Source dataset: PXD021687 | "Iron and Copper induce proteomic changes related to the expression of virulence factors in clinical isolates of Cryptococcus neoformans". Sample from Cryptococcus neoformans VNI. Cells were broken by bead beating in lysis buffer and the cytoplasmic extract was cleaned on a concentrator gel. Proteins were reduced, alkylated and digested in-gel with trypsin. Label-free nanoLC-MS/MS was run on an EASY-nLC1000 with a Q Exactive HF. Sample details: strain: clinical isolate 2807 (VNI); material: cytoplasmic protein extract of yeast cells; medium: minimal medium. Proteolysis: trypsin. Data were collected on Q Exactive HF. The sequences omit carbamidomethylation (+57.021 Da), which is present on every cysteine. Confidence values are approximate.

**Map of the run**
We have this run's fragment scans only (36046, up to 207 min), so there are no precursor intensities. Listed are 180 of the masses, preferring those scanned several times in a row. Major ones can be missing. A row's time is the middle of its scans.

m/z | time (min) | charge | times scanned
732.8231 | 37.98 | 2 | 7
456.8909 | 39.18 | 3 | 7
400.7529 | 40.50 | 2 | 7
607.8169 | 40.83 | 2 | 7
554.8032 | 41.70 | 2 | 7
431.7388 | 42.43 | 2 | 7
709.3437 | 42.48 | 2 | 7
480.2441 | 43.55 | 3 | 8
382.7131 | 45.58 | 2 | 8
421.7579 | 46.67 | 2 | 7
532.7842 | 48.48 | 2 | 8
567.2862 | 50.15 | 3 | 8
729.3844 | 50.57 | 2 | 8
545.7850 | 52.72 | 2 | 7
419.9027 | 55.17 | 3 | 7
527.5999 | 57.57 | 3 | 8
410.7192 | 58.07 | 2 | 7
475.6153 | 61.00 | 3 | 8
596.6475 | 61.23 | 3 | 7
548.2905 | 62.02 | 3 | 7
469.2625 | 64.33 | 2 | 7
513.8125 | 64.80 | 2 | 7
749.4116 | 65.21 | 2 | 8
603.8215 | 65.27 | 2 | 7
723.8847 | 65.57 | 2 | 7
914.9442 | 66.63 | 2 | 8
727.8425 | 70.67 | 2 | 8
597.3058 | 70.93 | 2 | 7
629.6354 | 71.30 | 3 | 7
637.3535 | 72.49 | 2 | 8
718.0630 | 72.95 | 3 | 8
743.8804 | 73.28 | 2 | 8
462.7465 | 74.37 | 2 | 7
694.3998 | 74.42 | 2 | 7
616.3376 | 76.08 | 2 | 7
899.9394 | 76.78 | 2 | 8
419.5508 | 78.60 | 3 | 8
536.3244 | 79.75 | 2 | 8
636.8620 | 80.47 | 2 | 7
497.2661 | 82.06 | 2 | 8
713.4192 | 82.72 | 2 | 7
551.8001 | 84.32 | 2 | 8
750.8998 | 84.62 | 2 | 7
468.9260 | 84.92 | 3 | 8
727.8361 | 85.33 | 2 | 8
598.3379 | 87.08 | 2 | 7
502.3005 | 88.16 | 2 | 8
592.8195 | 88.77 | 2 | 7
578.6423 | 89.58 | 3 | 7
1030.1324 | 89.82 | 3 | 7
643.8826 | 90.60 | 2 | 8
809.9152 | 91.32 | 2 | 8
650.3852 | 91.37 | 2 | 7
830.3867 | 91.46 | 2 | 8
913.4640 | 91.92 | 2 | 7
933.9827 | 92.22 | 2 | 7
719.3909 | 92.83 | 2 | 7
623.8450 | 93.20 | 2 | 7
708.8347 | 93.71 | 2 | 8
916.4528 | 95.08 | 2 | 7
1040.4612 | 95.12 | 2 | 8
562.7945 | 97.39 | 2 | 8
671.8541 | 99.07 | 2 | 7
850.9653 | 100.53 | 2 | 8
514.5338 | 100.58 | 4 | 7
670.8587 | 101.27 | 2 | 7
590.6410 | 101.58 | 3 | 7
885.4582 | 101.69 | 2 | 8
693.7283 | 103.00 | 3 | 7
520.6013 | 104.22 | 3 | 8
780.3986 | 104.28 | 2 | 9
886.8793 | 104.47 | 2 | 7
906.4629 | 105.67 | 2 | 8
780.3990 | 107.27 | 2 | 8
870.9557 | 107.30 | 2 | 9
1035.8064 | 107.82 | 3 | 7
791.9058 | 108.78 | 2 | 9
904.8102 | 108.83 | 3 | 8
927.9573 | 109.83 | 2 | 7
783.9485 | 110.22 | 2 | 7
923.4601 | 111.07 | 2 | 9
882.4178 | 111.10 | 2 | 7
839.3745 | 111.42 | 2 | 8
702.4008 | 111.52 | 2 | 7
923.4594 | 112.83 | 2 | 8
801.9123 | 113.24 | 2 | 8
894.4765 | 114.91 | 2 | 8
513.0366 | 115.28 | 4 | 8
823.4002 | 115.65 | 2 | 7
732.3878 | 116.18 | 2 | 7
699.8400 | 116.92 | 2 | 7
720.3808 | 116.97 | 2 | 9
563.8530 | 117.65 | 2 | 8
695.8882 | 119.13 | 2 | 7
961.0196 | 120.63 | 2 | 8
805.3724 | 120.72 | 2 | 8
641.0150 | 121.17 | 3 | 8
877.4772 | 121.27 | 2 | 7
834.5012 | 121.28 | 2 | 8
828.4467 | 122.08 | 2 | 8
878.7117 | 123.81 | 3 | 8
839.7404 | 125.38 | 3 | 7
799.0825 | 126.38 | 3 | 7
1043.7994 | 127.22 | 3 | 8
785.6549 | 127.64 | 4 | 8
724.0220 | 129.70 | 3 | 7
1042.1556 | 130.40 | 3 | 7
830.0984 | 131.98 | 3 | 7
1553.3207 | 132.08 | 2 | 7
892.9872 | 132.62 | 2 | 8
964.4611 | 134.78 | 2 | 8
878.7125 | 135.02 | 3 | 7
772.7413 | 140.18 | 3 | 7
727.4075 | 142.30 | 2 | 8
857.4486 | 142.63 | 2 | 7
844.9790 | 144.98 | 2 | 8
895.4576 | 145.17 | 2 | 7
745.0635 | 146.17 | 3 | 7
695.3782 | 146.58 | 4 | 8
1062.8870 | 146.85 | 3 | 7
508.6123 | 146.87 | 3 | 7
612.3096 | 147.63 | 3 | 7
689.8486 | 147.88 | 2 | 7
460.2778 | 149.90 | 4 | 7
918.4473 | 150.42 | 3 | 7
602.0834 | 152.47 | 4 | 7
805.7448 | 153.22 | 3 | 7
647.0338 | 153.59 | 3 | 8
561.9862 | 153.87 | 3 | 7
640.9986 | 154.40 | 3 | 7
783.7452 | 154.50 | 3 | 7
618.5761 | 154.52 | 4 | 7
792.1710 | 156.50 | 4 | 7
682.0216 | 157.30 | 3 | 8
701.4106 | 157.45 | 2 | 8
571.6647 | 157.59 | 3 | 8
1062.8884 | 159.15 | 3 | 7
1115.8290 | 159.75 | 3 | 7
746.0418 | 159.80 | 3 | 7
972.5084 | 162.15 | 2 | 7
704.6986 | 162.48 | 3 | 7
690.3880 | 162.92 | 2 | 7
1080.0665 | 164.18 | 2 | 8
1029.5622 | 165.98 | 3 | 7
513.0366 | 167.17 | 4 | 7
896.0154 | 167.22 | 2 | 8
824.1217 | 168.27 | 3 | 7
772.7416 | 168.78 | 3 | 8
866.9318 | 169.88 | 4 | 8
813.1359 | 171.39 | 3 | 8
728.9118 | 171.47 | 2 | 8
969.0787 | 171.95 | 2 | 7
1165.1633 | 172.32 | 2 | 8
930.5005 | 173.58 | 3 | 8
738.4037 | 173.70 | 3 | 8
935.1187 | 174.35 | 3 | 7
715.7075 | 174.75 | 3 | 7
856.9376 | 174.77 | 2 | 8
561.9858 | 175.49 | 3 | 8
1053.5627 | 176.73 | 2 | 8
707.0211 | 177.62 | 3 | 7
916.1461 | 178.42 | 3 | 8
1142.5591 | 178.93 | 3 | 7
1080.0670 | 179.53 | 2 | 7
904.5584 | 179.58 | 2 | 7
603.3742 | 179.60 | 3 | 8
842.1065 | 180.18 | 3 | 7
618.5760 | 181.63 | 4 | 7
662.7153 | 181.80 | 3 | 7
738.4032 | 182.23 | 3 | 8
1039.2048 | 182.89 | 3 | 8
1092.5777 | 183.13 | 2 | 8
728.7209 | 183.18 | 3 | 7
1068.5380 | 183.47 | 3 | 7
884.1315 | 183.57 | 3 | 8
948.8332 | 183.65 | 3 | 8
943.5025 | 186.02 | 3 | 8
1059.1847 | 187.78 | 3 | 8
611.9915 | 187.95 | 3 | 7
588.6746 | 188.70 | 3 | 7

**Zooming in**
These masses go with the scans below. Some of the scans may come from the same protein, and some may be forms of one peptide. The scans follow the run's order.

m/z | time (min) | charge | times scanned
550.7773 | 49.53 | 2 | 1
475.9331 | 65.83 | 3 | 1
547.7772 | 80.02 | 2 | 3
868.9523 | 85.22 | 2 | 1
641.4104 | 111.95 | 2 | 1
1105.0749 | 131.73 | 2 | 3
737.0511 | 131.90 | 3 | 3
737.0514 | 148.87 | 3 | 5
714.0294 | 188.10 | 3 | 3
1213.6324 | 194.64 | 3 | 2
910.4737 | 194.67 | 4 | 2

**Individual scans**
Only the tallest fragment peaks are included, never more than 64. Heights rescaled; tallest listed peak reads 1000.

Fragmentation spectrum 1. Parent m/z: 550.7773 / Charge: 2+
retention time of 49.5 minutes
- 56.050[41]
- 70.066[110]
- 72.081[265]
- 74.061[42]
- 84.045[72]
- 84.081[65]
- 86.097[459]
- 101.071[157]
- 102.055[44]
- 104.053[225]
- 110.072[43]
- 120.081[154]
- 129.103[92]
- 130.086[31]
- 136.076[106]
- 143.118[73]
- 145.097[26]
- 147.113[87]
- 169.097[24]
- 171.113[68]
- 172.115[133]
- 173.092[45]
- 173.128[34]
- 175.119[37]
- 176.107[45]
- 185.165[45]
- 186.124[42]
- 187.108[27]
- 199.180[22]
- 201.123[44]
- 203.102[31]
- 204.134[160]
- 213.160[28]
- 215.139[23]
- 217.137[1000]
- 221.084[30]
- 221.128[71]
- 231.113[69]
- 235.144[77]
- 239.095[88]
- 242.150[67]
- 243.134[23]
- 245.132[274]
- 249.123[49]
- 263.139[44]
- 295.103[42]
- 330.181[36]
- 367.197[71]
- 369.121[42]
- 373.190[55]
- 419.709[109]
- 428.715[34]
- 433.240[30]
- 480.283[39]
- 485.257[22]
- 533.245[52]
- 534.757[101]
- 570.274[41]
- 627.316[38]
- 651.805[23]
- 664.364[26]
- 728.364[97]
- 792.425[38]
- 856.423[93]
Peptide call: MIQTM[Oxidation]LYGK (very high)
Source protein: Proteasome subunit beta (CNAG_05865, J9VU93)
Fragment annotation: {"217.14": "a2", "86.10": "imm L/I", "245.13": "b2", "104.05": "imm M", "204.13": "y2", "101.07": "imm Q", "419.71": "y7-H2O 2+", "136.08": "imm Y", "728.36": "y6", "856.42": "y7", "129.10": "y1-H2O", "147.11": "y1", "84.05": "imm Q-NH3", "367.20": "y3", "242.15": "internal IQ", "84.08": "imm K-NH3", "373.19": "b3", "186.12": "y2-H2O", "74.06": "imm T", "480.28": "y4", "792.43": "y7-CH4SO", "627.32": "y5", "428.72": "y7 2+", "130.09": "y1-NH3", "187.11": "y2-NH3", "664.36": "y6-CH4SO", "485.26": "y8 2+"}

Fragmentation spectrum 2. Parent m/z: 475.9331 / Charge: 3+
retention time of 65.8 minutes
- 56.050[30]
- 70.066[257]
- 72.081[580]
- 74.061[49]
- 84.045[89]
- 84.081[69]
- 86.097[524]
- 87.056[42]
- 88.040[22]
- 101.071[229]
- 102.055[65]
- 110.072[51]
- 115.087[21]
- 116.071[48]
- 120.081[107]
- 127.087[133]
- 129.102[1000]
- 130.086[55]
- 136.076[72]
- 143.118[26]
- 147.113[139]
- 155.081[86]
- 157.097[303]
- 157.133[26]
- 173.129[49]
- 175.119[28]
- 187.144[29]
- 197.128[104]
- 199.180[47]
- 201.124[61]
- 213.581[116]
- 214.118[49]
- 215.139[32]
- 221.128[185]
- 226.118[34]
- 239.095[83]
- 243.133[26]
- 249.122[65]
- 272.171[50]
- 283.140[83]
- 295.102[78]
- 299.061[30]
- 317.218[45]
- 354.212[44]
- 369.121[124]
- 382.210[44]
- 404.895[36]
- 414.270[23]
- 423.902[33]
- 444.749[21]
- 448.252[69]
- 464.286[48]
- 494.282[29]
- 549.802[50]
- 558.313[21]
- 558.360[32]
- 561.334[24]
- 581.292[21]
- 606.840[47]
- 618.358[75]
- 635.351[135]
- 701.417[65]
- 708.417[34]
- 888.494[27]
Peptide call: GVGPQVTSHVFGLK (very high)
Source protein: Dol-P-Man:Man(5)GlcNAc(2)-PP-Dol alpha-1,3-mannosyltransferase (CNAG_06056, J9VVI8)
Fragment annotation: {"129.10": "a2", "72.08": "imm V", "86.10": "imm L/I", "157.10": "b2", "70.07": "imm P", "101.07": "imm Q", "147.11": "y1", "635.35": "y12 2+", "127.09": "internal GP-CO", "120.08": "imm F", "84.05": "imm Q-NH3", "155.08": "internal GP", "283.14": "internal GPQ", "84.08": "imm K-NH3", "201.12": "internal VT", "130.09": "y1-NH3", "110.07": "imm H", "549.80": "y10-NH3 2+", "74.06": "y1 2+", "173.13": "internal VT-CO", "214.12": "b3", "464.29": "y4", "606.84": "y11 2+", "317.22": "y3", "382.21": "internal VGPQ", "404.90": "y11 3+", "226.12": "internal PQ", "423.90": "y12 3+", "494.28": "y9 2+", "888.49": "y8", "444.75": "y8 2+", "558.31": "y10 2+"}

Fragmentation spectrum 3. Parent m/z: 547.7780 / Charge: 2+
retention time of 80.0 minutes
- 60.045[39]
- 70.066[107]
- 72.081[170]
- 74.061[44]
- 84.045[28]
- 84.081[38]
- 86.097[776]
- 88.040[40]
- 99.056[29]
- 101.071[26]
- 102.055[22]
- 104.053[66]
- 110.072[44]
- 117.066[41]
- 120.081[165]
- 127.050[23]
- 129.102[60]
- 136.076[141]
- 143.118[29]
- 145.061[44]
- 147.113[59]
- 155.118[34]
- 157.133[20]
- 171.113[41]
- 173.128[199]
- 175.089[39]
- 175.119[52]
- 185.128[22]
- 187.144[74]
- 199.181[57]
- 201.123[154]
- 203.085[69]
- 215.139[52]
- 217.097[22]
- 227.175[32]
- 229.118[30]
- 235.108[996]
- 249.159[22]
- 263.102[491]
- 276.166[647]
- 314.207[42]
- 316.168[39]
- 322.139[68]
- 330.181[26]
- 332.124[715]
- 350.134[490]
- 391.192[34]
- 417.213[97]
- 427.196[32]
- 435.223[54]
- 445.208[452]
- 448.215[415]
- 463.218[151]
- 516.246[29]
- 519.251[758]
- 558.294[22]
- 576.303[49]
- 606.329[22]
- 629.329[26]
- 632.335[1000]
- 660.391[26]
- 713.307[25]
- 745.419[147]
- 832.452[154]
Peptide call: DFSIIAGDTR (very high)
Source protein: Proteasome subunit beta (CNAG_05865, J9VU93)
Fragment annotation: {"632.34": "y6", "235.11": "a2", "86.10": "imm L/I", "519.25": "y5", "332.12": "b3-H2O", "276.17": "y2", "263.10": "b2", "350.13": "b3", "445.21": "b4-H2O", "448.22": "y4", "173.13": "internal SI-CO", "120.08": "imm F", "832.45": "y8", "201.12": "internal SI", "463.22": "b4", "745.42": "y7", "322.14": "a3", "199.18": "internal II-CO", "435.22": "a4", "175.12": "y1", "576.30": "b5", "74.06": "imm T", "314.21": "internal SII", "88.04": "a1", "60.05": "imm S", "391.19": "y3", "227.18": "internal II", "629.33": "b6-H2O", "558.29": "b5-H2O", "185.13": "internal IA", "157.13": "internal IA-CO"}

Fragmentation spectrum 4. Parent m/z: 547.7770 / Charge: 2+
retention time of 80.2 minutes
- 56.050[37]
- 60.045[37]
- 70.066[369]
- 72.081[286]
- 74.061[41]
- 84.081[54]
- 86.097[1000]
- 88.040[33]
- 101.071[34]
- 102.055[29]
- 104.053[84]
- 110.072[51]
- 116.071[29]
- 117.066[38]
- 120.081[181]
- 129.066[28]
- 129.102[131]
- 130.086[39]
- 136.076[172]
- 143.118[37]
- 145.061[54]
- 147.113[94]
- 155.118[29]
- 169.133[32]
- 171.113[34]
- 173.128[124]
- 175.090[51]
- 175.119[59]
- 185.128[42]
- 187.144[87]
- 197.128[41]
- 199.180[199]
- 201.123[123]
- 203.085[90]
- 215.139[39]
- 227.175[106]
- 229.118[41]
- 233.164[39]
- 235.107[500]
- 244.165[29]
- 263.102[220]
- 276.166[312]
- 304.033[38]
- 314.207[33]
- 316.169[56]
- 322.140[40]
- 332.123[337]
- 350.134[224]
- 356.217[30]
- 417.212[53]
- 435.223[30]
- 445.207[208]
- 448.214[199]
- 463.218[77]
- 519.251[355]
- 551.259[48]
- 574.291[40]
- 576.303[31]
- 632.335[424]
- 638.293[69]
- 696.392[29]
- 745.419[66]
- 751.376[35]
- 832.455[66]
The same precursor as scan 3 and at about the same time. Shared peaks include that scan's b5, y1, y2, y4, y5, y6, y7 and y8.
Peptide call: DFSIIAGDTR (very high)
Source protein: Proteasome subunit beta (CNAG_05865, J9VU93)
Fragment annotation: {"86.10": "imm L/I", "235.11": "a2", "632.34": "y6", "519.25": "y5", "332.12": "b3-H2O", "276.17": "y2", "350.13": "b3", "263.10": "b2", "445.21": "b4-H2O", "448.21": "y4", "199.18": "internal II-CO", "120.08": "imm F", "173.13": "internal SI-CO", "201.12": "internal SI", "227.18": "internal II", "463.22": "b4", "745.42": "y7", "832.46": "y8", "175.12": "y1", "185.13": "internal IA", "74.06": "imm T", "322.14": "a3", "60.05": "imm S", "101.07": "internal AG-CO", "314.21": "internal SII", "88.04": "a1", "576.30": "b5", "435.22": "a4", "129.07": "internal AG"}

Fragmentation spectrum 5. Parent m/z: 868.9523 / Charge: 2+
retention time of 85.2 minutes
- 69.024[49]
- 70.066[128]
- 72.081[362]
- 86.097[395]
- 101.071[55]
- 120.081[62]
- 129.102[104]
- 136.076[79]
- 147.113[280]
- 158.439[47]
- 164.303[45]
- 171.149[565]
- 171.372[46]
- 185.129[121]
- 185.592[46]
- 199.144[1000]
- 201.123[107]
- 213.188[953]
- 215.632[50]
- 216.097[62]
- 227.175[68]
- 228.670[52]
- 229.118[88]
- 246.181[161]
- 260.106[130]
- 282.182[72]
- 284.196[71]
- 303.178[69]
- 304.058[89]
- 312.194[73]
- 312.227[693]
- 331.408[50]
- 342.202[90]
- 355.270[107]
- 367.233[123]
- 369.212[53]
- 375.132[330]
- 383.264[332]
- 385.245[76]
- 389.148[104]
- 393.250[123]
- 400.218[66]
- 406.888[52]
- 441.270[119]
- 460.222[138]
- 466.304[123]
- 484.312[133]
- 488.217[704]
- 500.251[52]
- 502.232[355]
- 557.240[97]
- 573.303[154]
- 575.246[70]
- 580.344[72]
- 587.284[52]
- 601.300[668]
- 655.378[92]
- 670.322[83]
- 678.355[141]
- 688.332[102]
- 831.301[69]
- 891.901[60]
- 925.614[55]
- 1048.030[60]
Peptide call: VVLATNGFAADGNNFVK (very high)
Source protein: Proteasome subunit beta (CNAG_05865, J9VU93)
Fragment annotation: {"199.14": "b2", "312.23": "b3", "171.15": "a2", "86.10": "imm L/I", "72.08": "imm V", "383.26": "b4", "147.11": "y1", "246.18": "y2", "678.36": "y6", "484.31": "b5", "393.25": "y3", "466.30": "b5-H2O", "185.13": "internal LA", "355.27": "a4", "129.10": "y1-H2O", "655.38": "b7", "385.25": "internal VLAT", "580.34": "b6-H2O", "284.20": "internal VLA", "400.22": "internal LATN", "120.08": "imm F", "216.10": "internal TN"}

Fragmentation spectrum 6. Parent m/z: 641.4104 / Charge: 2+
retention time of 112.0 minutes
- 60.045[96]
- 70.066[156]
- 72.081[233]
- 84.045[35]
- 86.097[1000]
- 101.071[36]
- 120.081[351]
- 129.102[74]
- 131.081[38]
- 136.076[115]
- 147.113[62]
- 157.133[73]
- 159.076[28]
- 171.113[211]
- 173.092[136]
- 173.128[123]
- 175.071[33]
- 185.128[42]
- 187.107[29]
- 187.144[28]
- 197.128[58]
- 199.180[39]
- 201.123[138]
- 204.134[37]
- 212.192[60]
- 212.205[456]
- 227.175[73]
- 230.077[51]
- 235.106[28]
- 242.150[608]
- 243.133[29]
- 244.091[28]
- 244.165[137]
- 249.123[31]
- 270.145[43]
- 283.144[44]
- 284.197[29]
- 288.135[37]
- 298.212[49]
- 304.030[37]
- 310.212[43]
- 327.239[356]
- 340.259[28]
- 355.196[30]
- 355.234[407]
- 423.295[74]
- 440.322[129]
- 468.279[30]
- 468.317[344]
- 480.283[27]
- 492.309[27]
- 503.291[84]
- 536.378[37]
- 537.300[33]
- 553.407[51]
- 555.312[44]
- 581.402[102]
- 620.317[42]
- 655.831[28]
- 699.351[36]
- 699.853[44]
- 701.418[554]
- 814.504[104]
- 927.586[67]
Peptide call: LGAILIPLSSIGK (very high)
Source protein: Uncharacterized protein (CNAG_02118, J9VQK4)
Fragment annotation: {"86.10": "imm L/I", "242.15": "b3", "701.42": "y7", "355.23": "b4", "327.24": "a4", "468.32": "b5", "171.11": "b2", "70.07": "imm P", "201.12": "internal LS", "440.32": "a5", "173.13": "internal LS-CO", "814.50": "y8", "581.40": "b6", "60.05": "imm S", "129.10": "y1-H2O", "227.18": "internal IL", "157.13": "internal AI-CO", "927.59": "y9", "147.11": "y1", "553.41": "a6", "298.21": "internal AIL", "555.31": "internal PLSSIG", "185.13": "internal AI", "199.18": "internal IL-CO", "204.13": "y2", "175.07": "internal SS", "187.11": "y2-NH3", "340.26": "internal ILI"}

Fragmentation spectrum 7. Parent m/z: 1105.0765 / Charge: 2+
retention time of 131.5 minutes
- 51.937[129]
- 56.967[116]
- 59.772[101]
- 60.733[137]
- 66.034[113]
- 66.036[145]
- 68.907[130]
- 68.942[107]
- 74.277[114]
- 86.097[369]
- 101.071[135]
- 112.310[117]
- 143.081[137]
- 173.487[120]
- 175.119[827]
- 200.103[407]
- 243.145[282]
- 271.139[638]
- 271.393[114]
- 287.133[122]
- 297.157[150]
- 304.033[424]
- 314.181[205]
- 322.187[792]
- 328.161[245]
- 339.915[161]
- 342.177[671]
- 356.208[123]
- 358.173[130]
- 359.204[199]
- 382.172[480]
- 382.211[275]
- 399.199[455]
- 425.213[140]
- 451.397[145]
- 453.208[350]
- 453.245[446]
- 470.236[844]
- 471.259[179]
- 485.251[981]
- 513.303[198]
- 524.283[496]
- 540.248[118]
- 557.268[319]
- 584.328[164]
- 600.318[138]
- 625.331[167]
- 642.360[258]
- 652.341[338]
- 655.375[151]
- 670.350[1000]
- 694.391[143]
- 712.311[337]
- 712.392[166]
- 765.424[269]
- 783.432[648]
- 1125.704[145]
Peptide call: AAGAAQSLIQPFLDNQVYFR (very high)
Source protein: Proteasome subunit beta (CNAG_05865, J9VU93)
Fragment annotation: {"670.35": "b8", "485.25": "y3", "470.24": "b6", "175.12": "y1", "322.19": "y2", "342.18": "b5", "783.43": "b9", "271.14": "b4", "200.10": "b3", "86.10": "imm L/I", "453.21": "b6-NH3", "652.34": "b8-H2O", "557.27": "b7", "243.15": "a4", "765.42": "b9-H2O", "642.36": "a8", "328.16": "internal GAAQ", "314.18": "a5", "143.08": "b2", "101.07": "imm Q", "358.17": "internal AAQS", "287.13": "internal AQS", "540.25": "b7-NH3"}

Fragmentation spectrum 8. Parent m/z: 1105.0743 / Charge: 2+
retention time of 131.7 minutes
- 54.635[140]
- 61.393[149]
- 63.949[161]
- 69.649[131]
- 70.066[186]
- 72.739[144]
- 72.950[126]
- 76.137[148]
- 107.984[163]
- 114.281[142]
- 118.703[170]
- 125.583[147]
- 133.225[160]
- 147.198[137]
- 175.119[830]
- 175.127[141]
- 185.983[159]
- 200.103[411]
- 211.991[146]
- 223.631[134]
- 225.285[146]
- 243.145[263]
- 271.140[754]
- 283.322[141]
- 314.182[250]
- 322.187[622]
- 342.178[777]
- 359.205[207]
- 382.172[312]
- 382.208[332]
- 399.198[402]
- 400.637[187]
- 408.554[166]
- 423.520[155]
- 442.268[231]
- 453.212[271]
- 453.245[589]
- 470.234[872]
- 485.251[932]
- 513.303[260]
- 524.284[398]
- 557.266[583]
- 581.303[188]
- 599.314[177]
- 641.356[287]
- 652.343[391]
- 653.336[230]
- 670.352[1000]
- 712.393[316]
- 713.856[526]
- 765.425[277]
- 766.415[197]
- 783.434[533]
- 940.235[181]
Same precursor as scan 7 and at about the same time. The peaks in common include that scan's b5, b6, b7, b8, b9, y1, y2 and y3.
Peptide call: AAGAAQSLIQPFLDNQVYFR (very high)
Source protein: Proteasome subunit beta (CNAG_05865, J9VU93)
Fragment annotation: {"670.35": "b8", "485.25": "y3", "470.23": "b6", "175.12": "y1", "342.18": "b5", "271.14": "b4", "322.19": "y2", "557.27": "b7", "783.43": "b9", "713.86": "y11 2+", "200.10": "b3", "652.34": "b8-H2O", "765.43": "b9-H2O", "453.21": "b6-NH3", "243.15": "a4", "314.18": "a5", "442.27": "internal QSLI", "766.42": "b9-NH3", "70.07": "imm P"}

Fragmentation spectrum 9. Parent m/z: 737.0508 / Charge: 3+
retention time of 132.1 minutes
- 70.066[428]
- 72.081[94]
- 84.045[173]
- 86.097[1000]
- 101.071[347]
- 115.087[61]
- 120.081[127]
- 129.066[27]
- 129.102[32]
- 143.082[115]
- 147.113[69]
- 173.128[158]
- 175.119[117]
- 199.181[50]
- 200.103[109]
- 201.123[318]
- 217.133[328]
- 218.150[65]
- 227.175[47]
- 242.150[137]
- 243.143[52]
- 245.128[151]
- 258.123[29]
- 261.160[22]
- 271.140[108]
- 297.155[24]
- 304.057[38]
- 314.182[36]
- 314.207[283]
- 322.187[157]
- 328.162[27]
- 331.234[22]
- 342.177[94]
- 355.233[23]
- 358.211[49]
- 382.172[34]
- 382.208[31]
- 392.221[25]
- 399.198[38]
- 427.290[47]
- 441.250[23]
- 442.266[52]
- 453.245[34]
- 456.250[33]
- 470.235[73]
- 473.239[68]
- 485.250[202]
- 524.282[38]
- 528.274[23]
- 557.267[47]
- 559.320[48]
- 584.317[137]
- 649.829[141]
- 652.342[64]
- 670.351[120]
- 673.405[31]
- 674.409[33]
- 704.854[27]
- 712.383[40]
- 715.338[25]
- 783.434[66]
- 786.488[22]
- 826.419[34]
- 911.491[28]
Same neutral mass as scan 8, in a different charge state and at about the same time. Shared peaks include scan 8's b5, b6, b7, b8, b9, y1, y2 and y3.
Peptide call: AAGAAQSLIQPFLDNQVYFR (very high)
Source protein: Proteasome subunit beta (CNAG_05865, J9VU93)
Fragment annotation: {"86.10": "imm L/I", "70.07": "imm P", "101.07": "imm Q", "217.13": "internal PF-CO", "201.12": "internal SL", "314.21": "internal SLI", "485.25": "y3", "84.05": "imm Q-NH3", "173.13": "internal SL-CO", "322.19": "y2", "245.13": "internal PF", "649.83": "y10 2+", "242.15": "internal IQ", "584.32": "y4", "120.08": "imm F", "670.35": "b8", "175.12": "y1", "143.08": "b2", "200.10": "b3", "271.14": "b4", "342.18": "b5", "72.08": "imm V", "470.24": "b6", "473.24": "internal PFLD", "783.43": "b9", "652.34": "b8-H2O", "115.09": "a2", "243.14": "a4", "442.27": "internal QSLI", "199.18": "internal LI-CO", "358.21": "internal PFL", "557.27": "b7", "227.18": "internal LI", "712.38": "y5", "314.18": "a5", "826.42": "y6", "911.49": "b10", "328.16": "internal GAAQ", "704.85": "y11-H2O 2+", "129.07": "internal AG", "715.34": "internal PFLDNQ", "355.23": "internal LIQ", "261.16": "internal FL"}

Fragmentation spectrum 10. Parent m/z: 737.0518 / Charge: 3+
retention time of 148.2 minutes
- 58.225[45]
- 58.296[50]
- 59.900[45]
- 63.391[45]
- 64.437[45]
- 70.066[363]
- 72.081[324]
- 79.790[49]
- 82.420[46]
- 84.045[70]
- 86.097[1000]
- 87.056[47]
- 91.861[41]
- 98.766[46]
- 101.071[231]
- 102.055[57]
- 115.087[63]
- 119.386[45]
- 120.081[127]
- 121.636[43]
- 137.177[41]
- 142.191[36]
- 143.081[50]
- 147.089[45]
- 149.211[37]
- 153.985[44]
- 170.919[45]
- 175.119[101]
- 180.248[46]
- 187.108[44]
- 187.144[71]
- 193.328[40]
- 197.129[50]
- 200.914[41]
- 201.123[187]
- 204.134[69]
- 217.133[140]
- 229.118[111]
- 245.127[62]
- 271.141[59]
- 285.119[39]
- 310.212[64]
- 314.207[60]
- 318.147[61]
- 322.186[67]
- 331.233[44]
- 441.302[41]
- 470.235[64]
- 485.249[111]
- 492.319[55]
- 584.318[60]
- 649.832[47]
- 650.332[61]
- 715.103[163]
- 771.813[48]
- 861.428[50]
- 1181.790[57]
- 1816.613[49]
The same neutral mass as scan 8, at another charge, but 16 min later. Shared peaks include that scan's b4, b6, y1, y2 and y3.
Peptide call: AAGAAQSLIQPFLDNQVYFR (high)
Source protein: Proteasome subunit beta (CNAG_05865, J9VU93)
Fragment annotation: {"86.10": "imm L/I", "70.07": "imm P", "72.08": "imm V", "101.07": "imm Q", "201.12": "internal SL", "217.13": "internal PF-CO", "120.08": "imm F", "485.25": "y3", "229.12": "internal LD", "175.12": "y1", "84.05": "imm Q-NH3", "322.19": "y2", "470.24": "b6", "115.09": "a2", "245.13": "internal PF", "650.33": "y10 2+ 13C", "314.21": "internal SLI", "584.32": "y4", "271.14": "b4", "143.08": "b2", "87.06": "imm N", "649.83": "y10 2+"}

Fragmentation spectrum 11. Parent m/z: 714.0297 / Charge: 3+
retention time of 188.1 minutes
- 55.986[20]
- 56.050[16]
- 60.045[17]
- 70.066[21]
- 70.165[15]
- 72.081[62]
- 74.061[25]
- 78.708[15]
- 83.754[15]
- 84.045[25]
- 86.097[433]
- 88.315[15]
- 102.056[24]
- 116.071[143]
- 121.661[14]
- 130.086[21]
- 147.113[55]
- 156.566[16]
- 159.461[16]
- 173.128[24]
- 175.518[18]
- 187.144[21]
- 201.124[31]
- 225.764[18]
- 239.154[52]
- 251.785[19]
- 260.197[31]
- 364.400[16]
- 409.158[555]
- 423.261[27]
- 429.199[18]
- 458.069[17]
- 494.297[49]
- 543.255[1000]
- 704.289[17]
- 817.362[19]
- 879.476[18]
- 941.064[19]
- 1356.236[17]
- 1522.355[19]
Peptide call: unidentified

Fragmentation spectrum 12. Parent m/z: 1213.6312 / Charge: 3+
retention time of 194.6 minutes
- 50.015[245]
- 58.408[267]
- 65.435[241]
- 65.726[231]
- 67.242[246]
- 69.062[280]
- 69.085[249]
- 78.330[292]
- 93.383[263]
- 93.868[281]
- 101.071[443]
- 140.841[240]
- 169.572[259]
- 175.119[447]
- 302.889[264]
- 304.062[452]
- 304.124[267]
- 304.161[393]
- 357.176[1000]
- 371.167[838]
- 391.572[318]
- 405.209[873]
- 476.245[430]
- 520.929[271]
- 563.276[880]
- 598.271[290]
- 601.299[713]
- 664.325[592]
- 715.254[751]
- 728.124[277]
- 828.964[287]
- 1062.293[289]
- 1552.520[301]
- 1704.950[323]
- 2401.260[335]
Peptide call: NQQPEPGAAPFVPGNLPLSTVLSLVVDSFTSATER (low)
Source protein: Proteasome subunit beta (CNAG_05865, J9VU93), if the peptide is right
Fragment annotation: {"563.28": "y5", "405.21": "y3", "371.17": "b3", "664.33": "y6", "175.12": "y1", "101.07": "imm Q", "476.25": "y4", "304.16": "y2"}

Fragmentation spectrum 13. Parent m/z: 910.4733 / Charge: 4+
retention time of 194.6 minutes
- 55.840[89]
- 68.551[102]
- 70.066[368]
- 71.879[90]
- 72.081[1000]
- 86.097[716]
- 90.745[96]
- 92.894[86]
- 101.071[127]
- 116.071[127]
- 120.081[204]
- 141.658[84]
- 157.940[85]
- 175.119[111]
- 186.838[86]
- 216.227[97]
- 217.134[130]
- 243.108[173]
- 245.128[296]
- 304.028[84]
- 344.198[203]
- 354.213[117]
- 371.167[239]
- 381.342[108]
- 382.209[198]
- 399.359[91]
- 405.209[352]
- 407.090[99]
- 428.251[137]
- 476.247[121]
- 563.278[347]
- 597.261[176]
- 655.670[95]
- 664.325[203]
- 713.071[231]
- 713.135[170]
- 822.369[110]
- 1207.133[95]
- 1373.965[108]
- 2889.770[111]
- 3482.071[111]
Peptide call: NQQPEPGAAPFVPGNLPLSTVLSLVVDSFTSATER (high)
Source protein: Proteasome subunit beta (CNAG_05865, J9VU93)
Fragment annotation: {"72.08": "imm V", "86.10": "imm L/I", "70.07": "imm P", "405.21": "y3", "563.28": "y5", "245.13": "internal PF", "371.17": "b3", "120.08": "imm F", "344.20": "internal PFV", "664.33": "y6", "382.21": "internal PGNL", "597.26": "b5", "243.11": "b2", "217.13": "internal PF-CO", "101.07": "imm Q", "476.25": "y4", "175.12": "y1", "822.37": "b8"}

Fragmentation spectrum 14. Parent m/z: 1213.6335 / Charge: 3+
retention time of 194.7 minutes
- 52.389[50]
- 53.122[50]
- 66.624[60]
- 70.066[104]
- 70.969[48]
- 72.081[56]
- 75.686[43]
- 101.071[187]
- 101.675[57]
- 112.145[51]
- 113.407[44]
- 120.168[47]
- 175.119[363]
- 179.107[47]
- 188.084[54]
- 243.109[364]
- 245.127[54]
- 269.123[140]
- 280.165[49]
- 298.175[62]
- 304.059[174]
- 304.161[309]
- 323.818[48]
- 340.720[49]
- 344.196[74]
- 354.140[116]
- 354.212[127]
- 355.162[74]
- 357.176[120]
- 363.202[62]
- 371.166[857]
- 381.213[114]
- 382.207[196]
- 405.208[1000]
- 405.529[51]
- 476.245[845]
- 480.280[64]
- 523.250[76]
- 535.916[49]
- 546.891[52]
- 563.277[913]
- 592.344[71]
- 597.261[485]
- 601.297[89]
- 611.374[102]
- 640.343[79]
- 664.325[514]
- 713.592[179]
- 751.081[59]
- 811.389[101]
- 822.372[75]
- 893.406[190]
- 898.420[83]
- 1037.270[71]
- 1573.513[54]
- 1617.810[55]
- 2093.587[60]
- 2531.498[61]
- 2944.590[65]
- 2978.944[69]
The same neutral mass as scan 13, in a different charge state and at about the same time. Shared peaks include that scan's b3, b5, b8, y1, y3, y4, y5 and y6.
Peptide call: NQQPEPGAAPFVPGNLPLSTVLSLVVDSFTSATER (high)
Source protein: Proteasome subunit beta (CNAG_05865, J9VU93)
Fragment annotation: {"405.21": "y3", "563.28": "y5", "371.17": "b3", "476.25": "y4", "664.33": "y6", "597.26": "b5", "243.11": "b2", "175.12": "y1", "304.16": "y2", "382.21": "internal PGNL", "893.41": "b9", "101.07": "imm Q", "269.12": "internal PGN", "354.14": "b3-NH3", "70.07": "imm P", "611.37": "internal PLSTVL", "811.39": "y7", "898.42": "y8", "523.25": "internal PEPGAA", "822.37": "b8", "344.20": "internal PFV", "355.16": "internal QPE", "592.34": "internal PGNLPL", "298.18": "internal PLS", "72.08": "imm V", "1617.81": "b16", "245.13": "internal PF", "280.17": "internal PLS-H2O"}

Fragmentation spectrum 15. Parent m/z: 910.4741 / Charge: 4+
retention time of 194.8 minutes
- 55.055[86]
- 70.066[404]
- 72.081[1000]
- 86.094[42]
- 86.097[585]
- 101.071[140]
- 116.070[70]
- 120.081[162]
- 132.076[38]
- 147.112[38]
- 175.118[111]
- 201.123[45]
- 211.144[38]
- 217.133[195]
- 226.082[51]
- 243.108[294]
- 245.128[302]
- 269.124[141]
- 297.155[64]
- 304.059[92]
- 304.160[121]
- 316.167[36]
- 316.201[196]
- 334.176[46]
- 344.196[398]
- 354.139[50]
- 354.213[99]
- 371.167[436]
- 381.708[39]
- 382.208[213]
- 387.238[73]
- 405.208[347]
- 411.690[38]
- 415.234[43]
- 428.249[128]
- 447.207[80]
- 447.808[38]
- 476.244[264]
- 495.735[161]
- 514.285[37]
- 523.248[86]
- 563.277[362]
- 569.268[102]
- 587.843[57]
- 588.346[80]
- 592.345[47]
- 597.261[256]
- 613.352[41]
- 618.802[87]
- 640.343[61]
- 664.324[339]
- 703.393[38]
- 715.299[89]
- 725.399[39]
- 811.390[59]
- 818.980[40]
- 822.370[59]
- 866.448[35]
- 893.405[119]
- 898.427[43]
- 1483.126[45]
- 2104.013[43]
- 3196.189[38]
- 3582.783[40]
Same precursor as scan 13 and at about the same time. Shared peaks include that scan's b3, b5, b8, y1, y3, y4, y5 and y6.
Peptide call: NQQPEPGAAPFVPGNLPLSTVLSLVVDSFTSATER (high)
Source protein: Proteasome subunit beta (CNAG_05865, J9VU93)
Fragment annotation: {"72.08": "imm V", "86.10": "imm L/I", "371.17": "b3", "70.07": "imm P", "344.20": "internal PFV", "563.28": "y5", "405.21": "y3", "664.32": "y6", "245.13": "internal PF", "243.11": "b2", "476.24": "y4", "597.26": "b5", "382.21": "internal PGNL", "217.13": "internal PF-CO", "120.08": "imm F", "269.12": "internal PGN", "101.07": "imm Q", "304.16": "y2", "893.41": "b9", "175.12": "y1", "569.27": "a5", "523.25": "internal PEPGAA", "297.16": "internal PGAA", "811.39": "y7", "822.37": "b8", "226.08": "b2-NH3", "354.14": "b3-NH3", "592.35": "internal PGNLPL", "201.12": "internal LS", "415.23": "internal APFV", "898.43": "y8", "211.14": "internal LP", "316.17": "internal APF"}

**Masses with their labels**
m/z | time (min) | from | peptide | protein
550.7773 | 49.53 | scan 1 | MIQTM[Oxidation]LYGK | Proteasome subunit beta (J9VU93)
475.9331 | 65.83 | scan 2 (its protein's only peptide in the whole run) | GVGPQVTSHVFGLK | Dol-P-Man:Man(5)GlcNAc(2)-PP-Dol alpha-1,3-mannosyltransferase (J9VVI8) (rests on one peptide)
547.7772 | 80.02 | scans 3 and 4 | DFSIIAGDTR | Proteasome subunit beta (J9VU93)
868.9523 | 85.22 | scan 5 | VVLATNGFAADGNNFVK | Proteasome subunit beta (J9VU93)
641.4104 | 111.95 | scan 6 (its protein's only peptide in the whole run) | LGAILIPLSSIGK | Uncharacterized protein (J9VQK4) (rests on one peptide)
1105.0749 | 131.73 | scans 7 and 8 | AAGAAQSLIQPFLDNQVYFR | Proteasome subunit beta (J9VU93)
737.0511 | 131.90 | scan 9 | AAGAAQSLIQPFLDNQVYFR | Proteasome subunit beta (J9VU93)
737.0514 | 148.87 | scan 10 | AAGAAQSLIQPFLDNQVYFR | Proteasome subunit beta (J9VU93)
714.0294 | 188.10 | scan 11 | not assigned | -
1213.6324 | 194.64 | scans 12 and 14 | NQQPEPGAAPFVPGNLPLSTVLSLVVDSFTSATER | Proteasome subunit beta (J9VU93)
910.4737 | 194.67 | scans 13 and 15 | NQQPEPGAAPFVPGNLPLSTVLSLVVDSFTSATER | Proteasome subunit beta (J9VU93)

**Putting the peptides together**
- Scans 1, 3, 4, 5, 7, 8, 9, 10, 13, 14 and 15: 5 peptides of Proteasome subunit beta (CNAG_05865, J9VU93). These scans cover residues 41-50, 72-88, 113-121 and 159-213 of its 272 residues. Scan 12 may belong here too.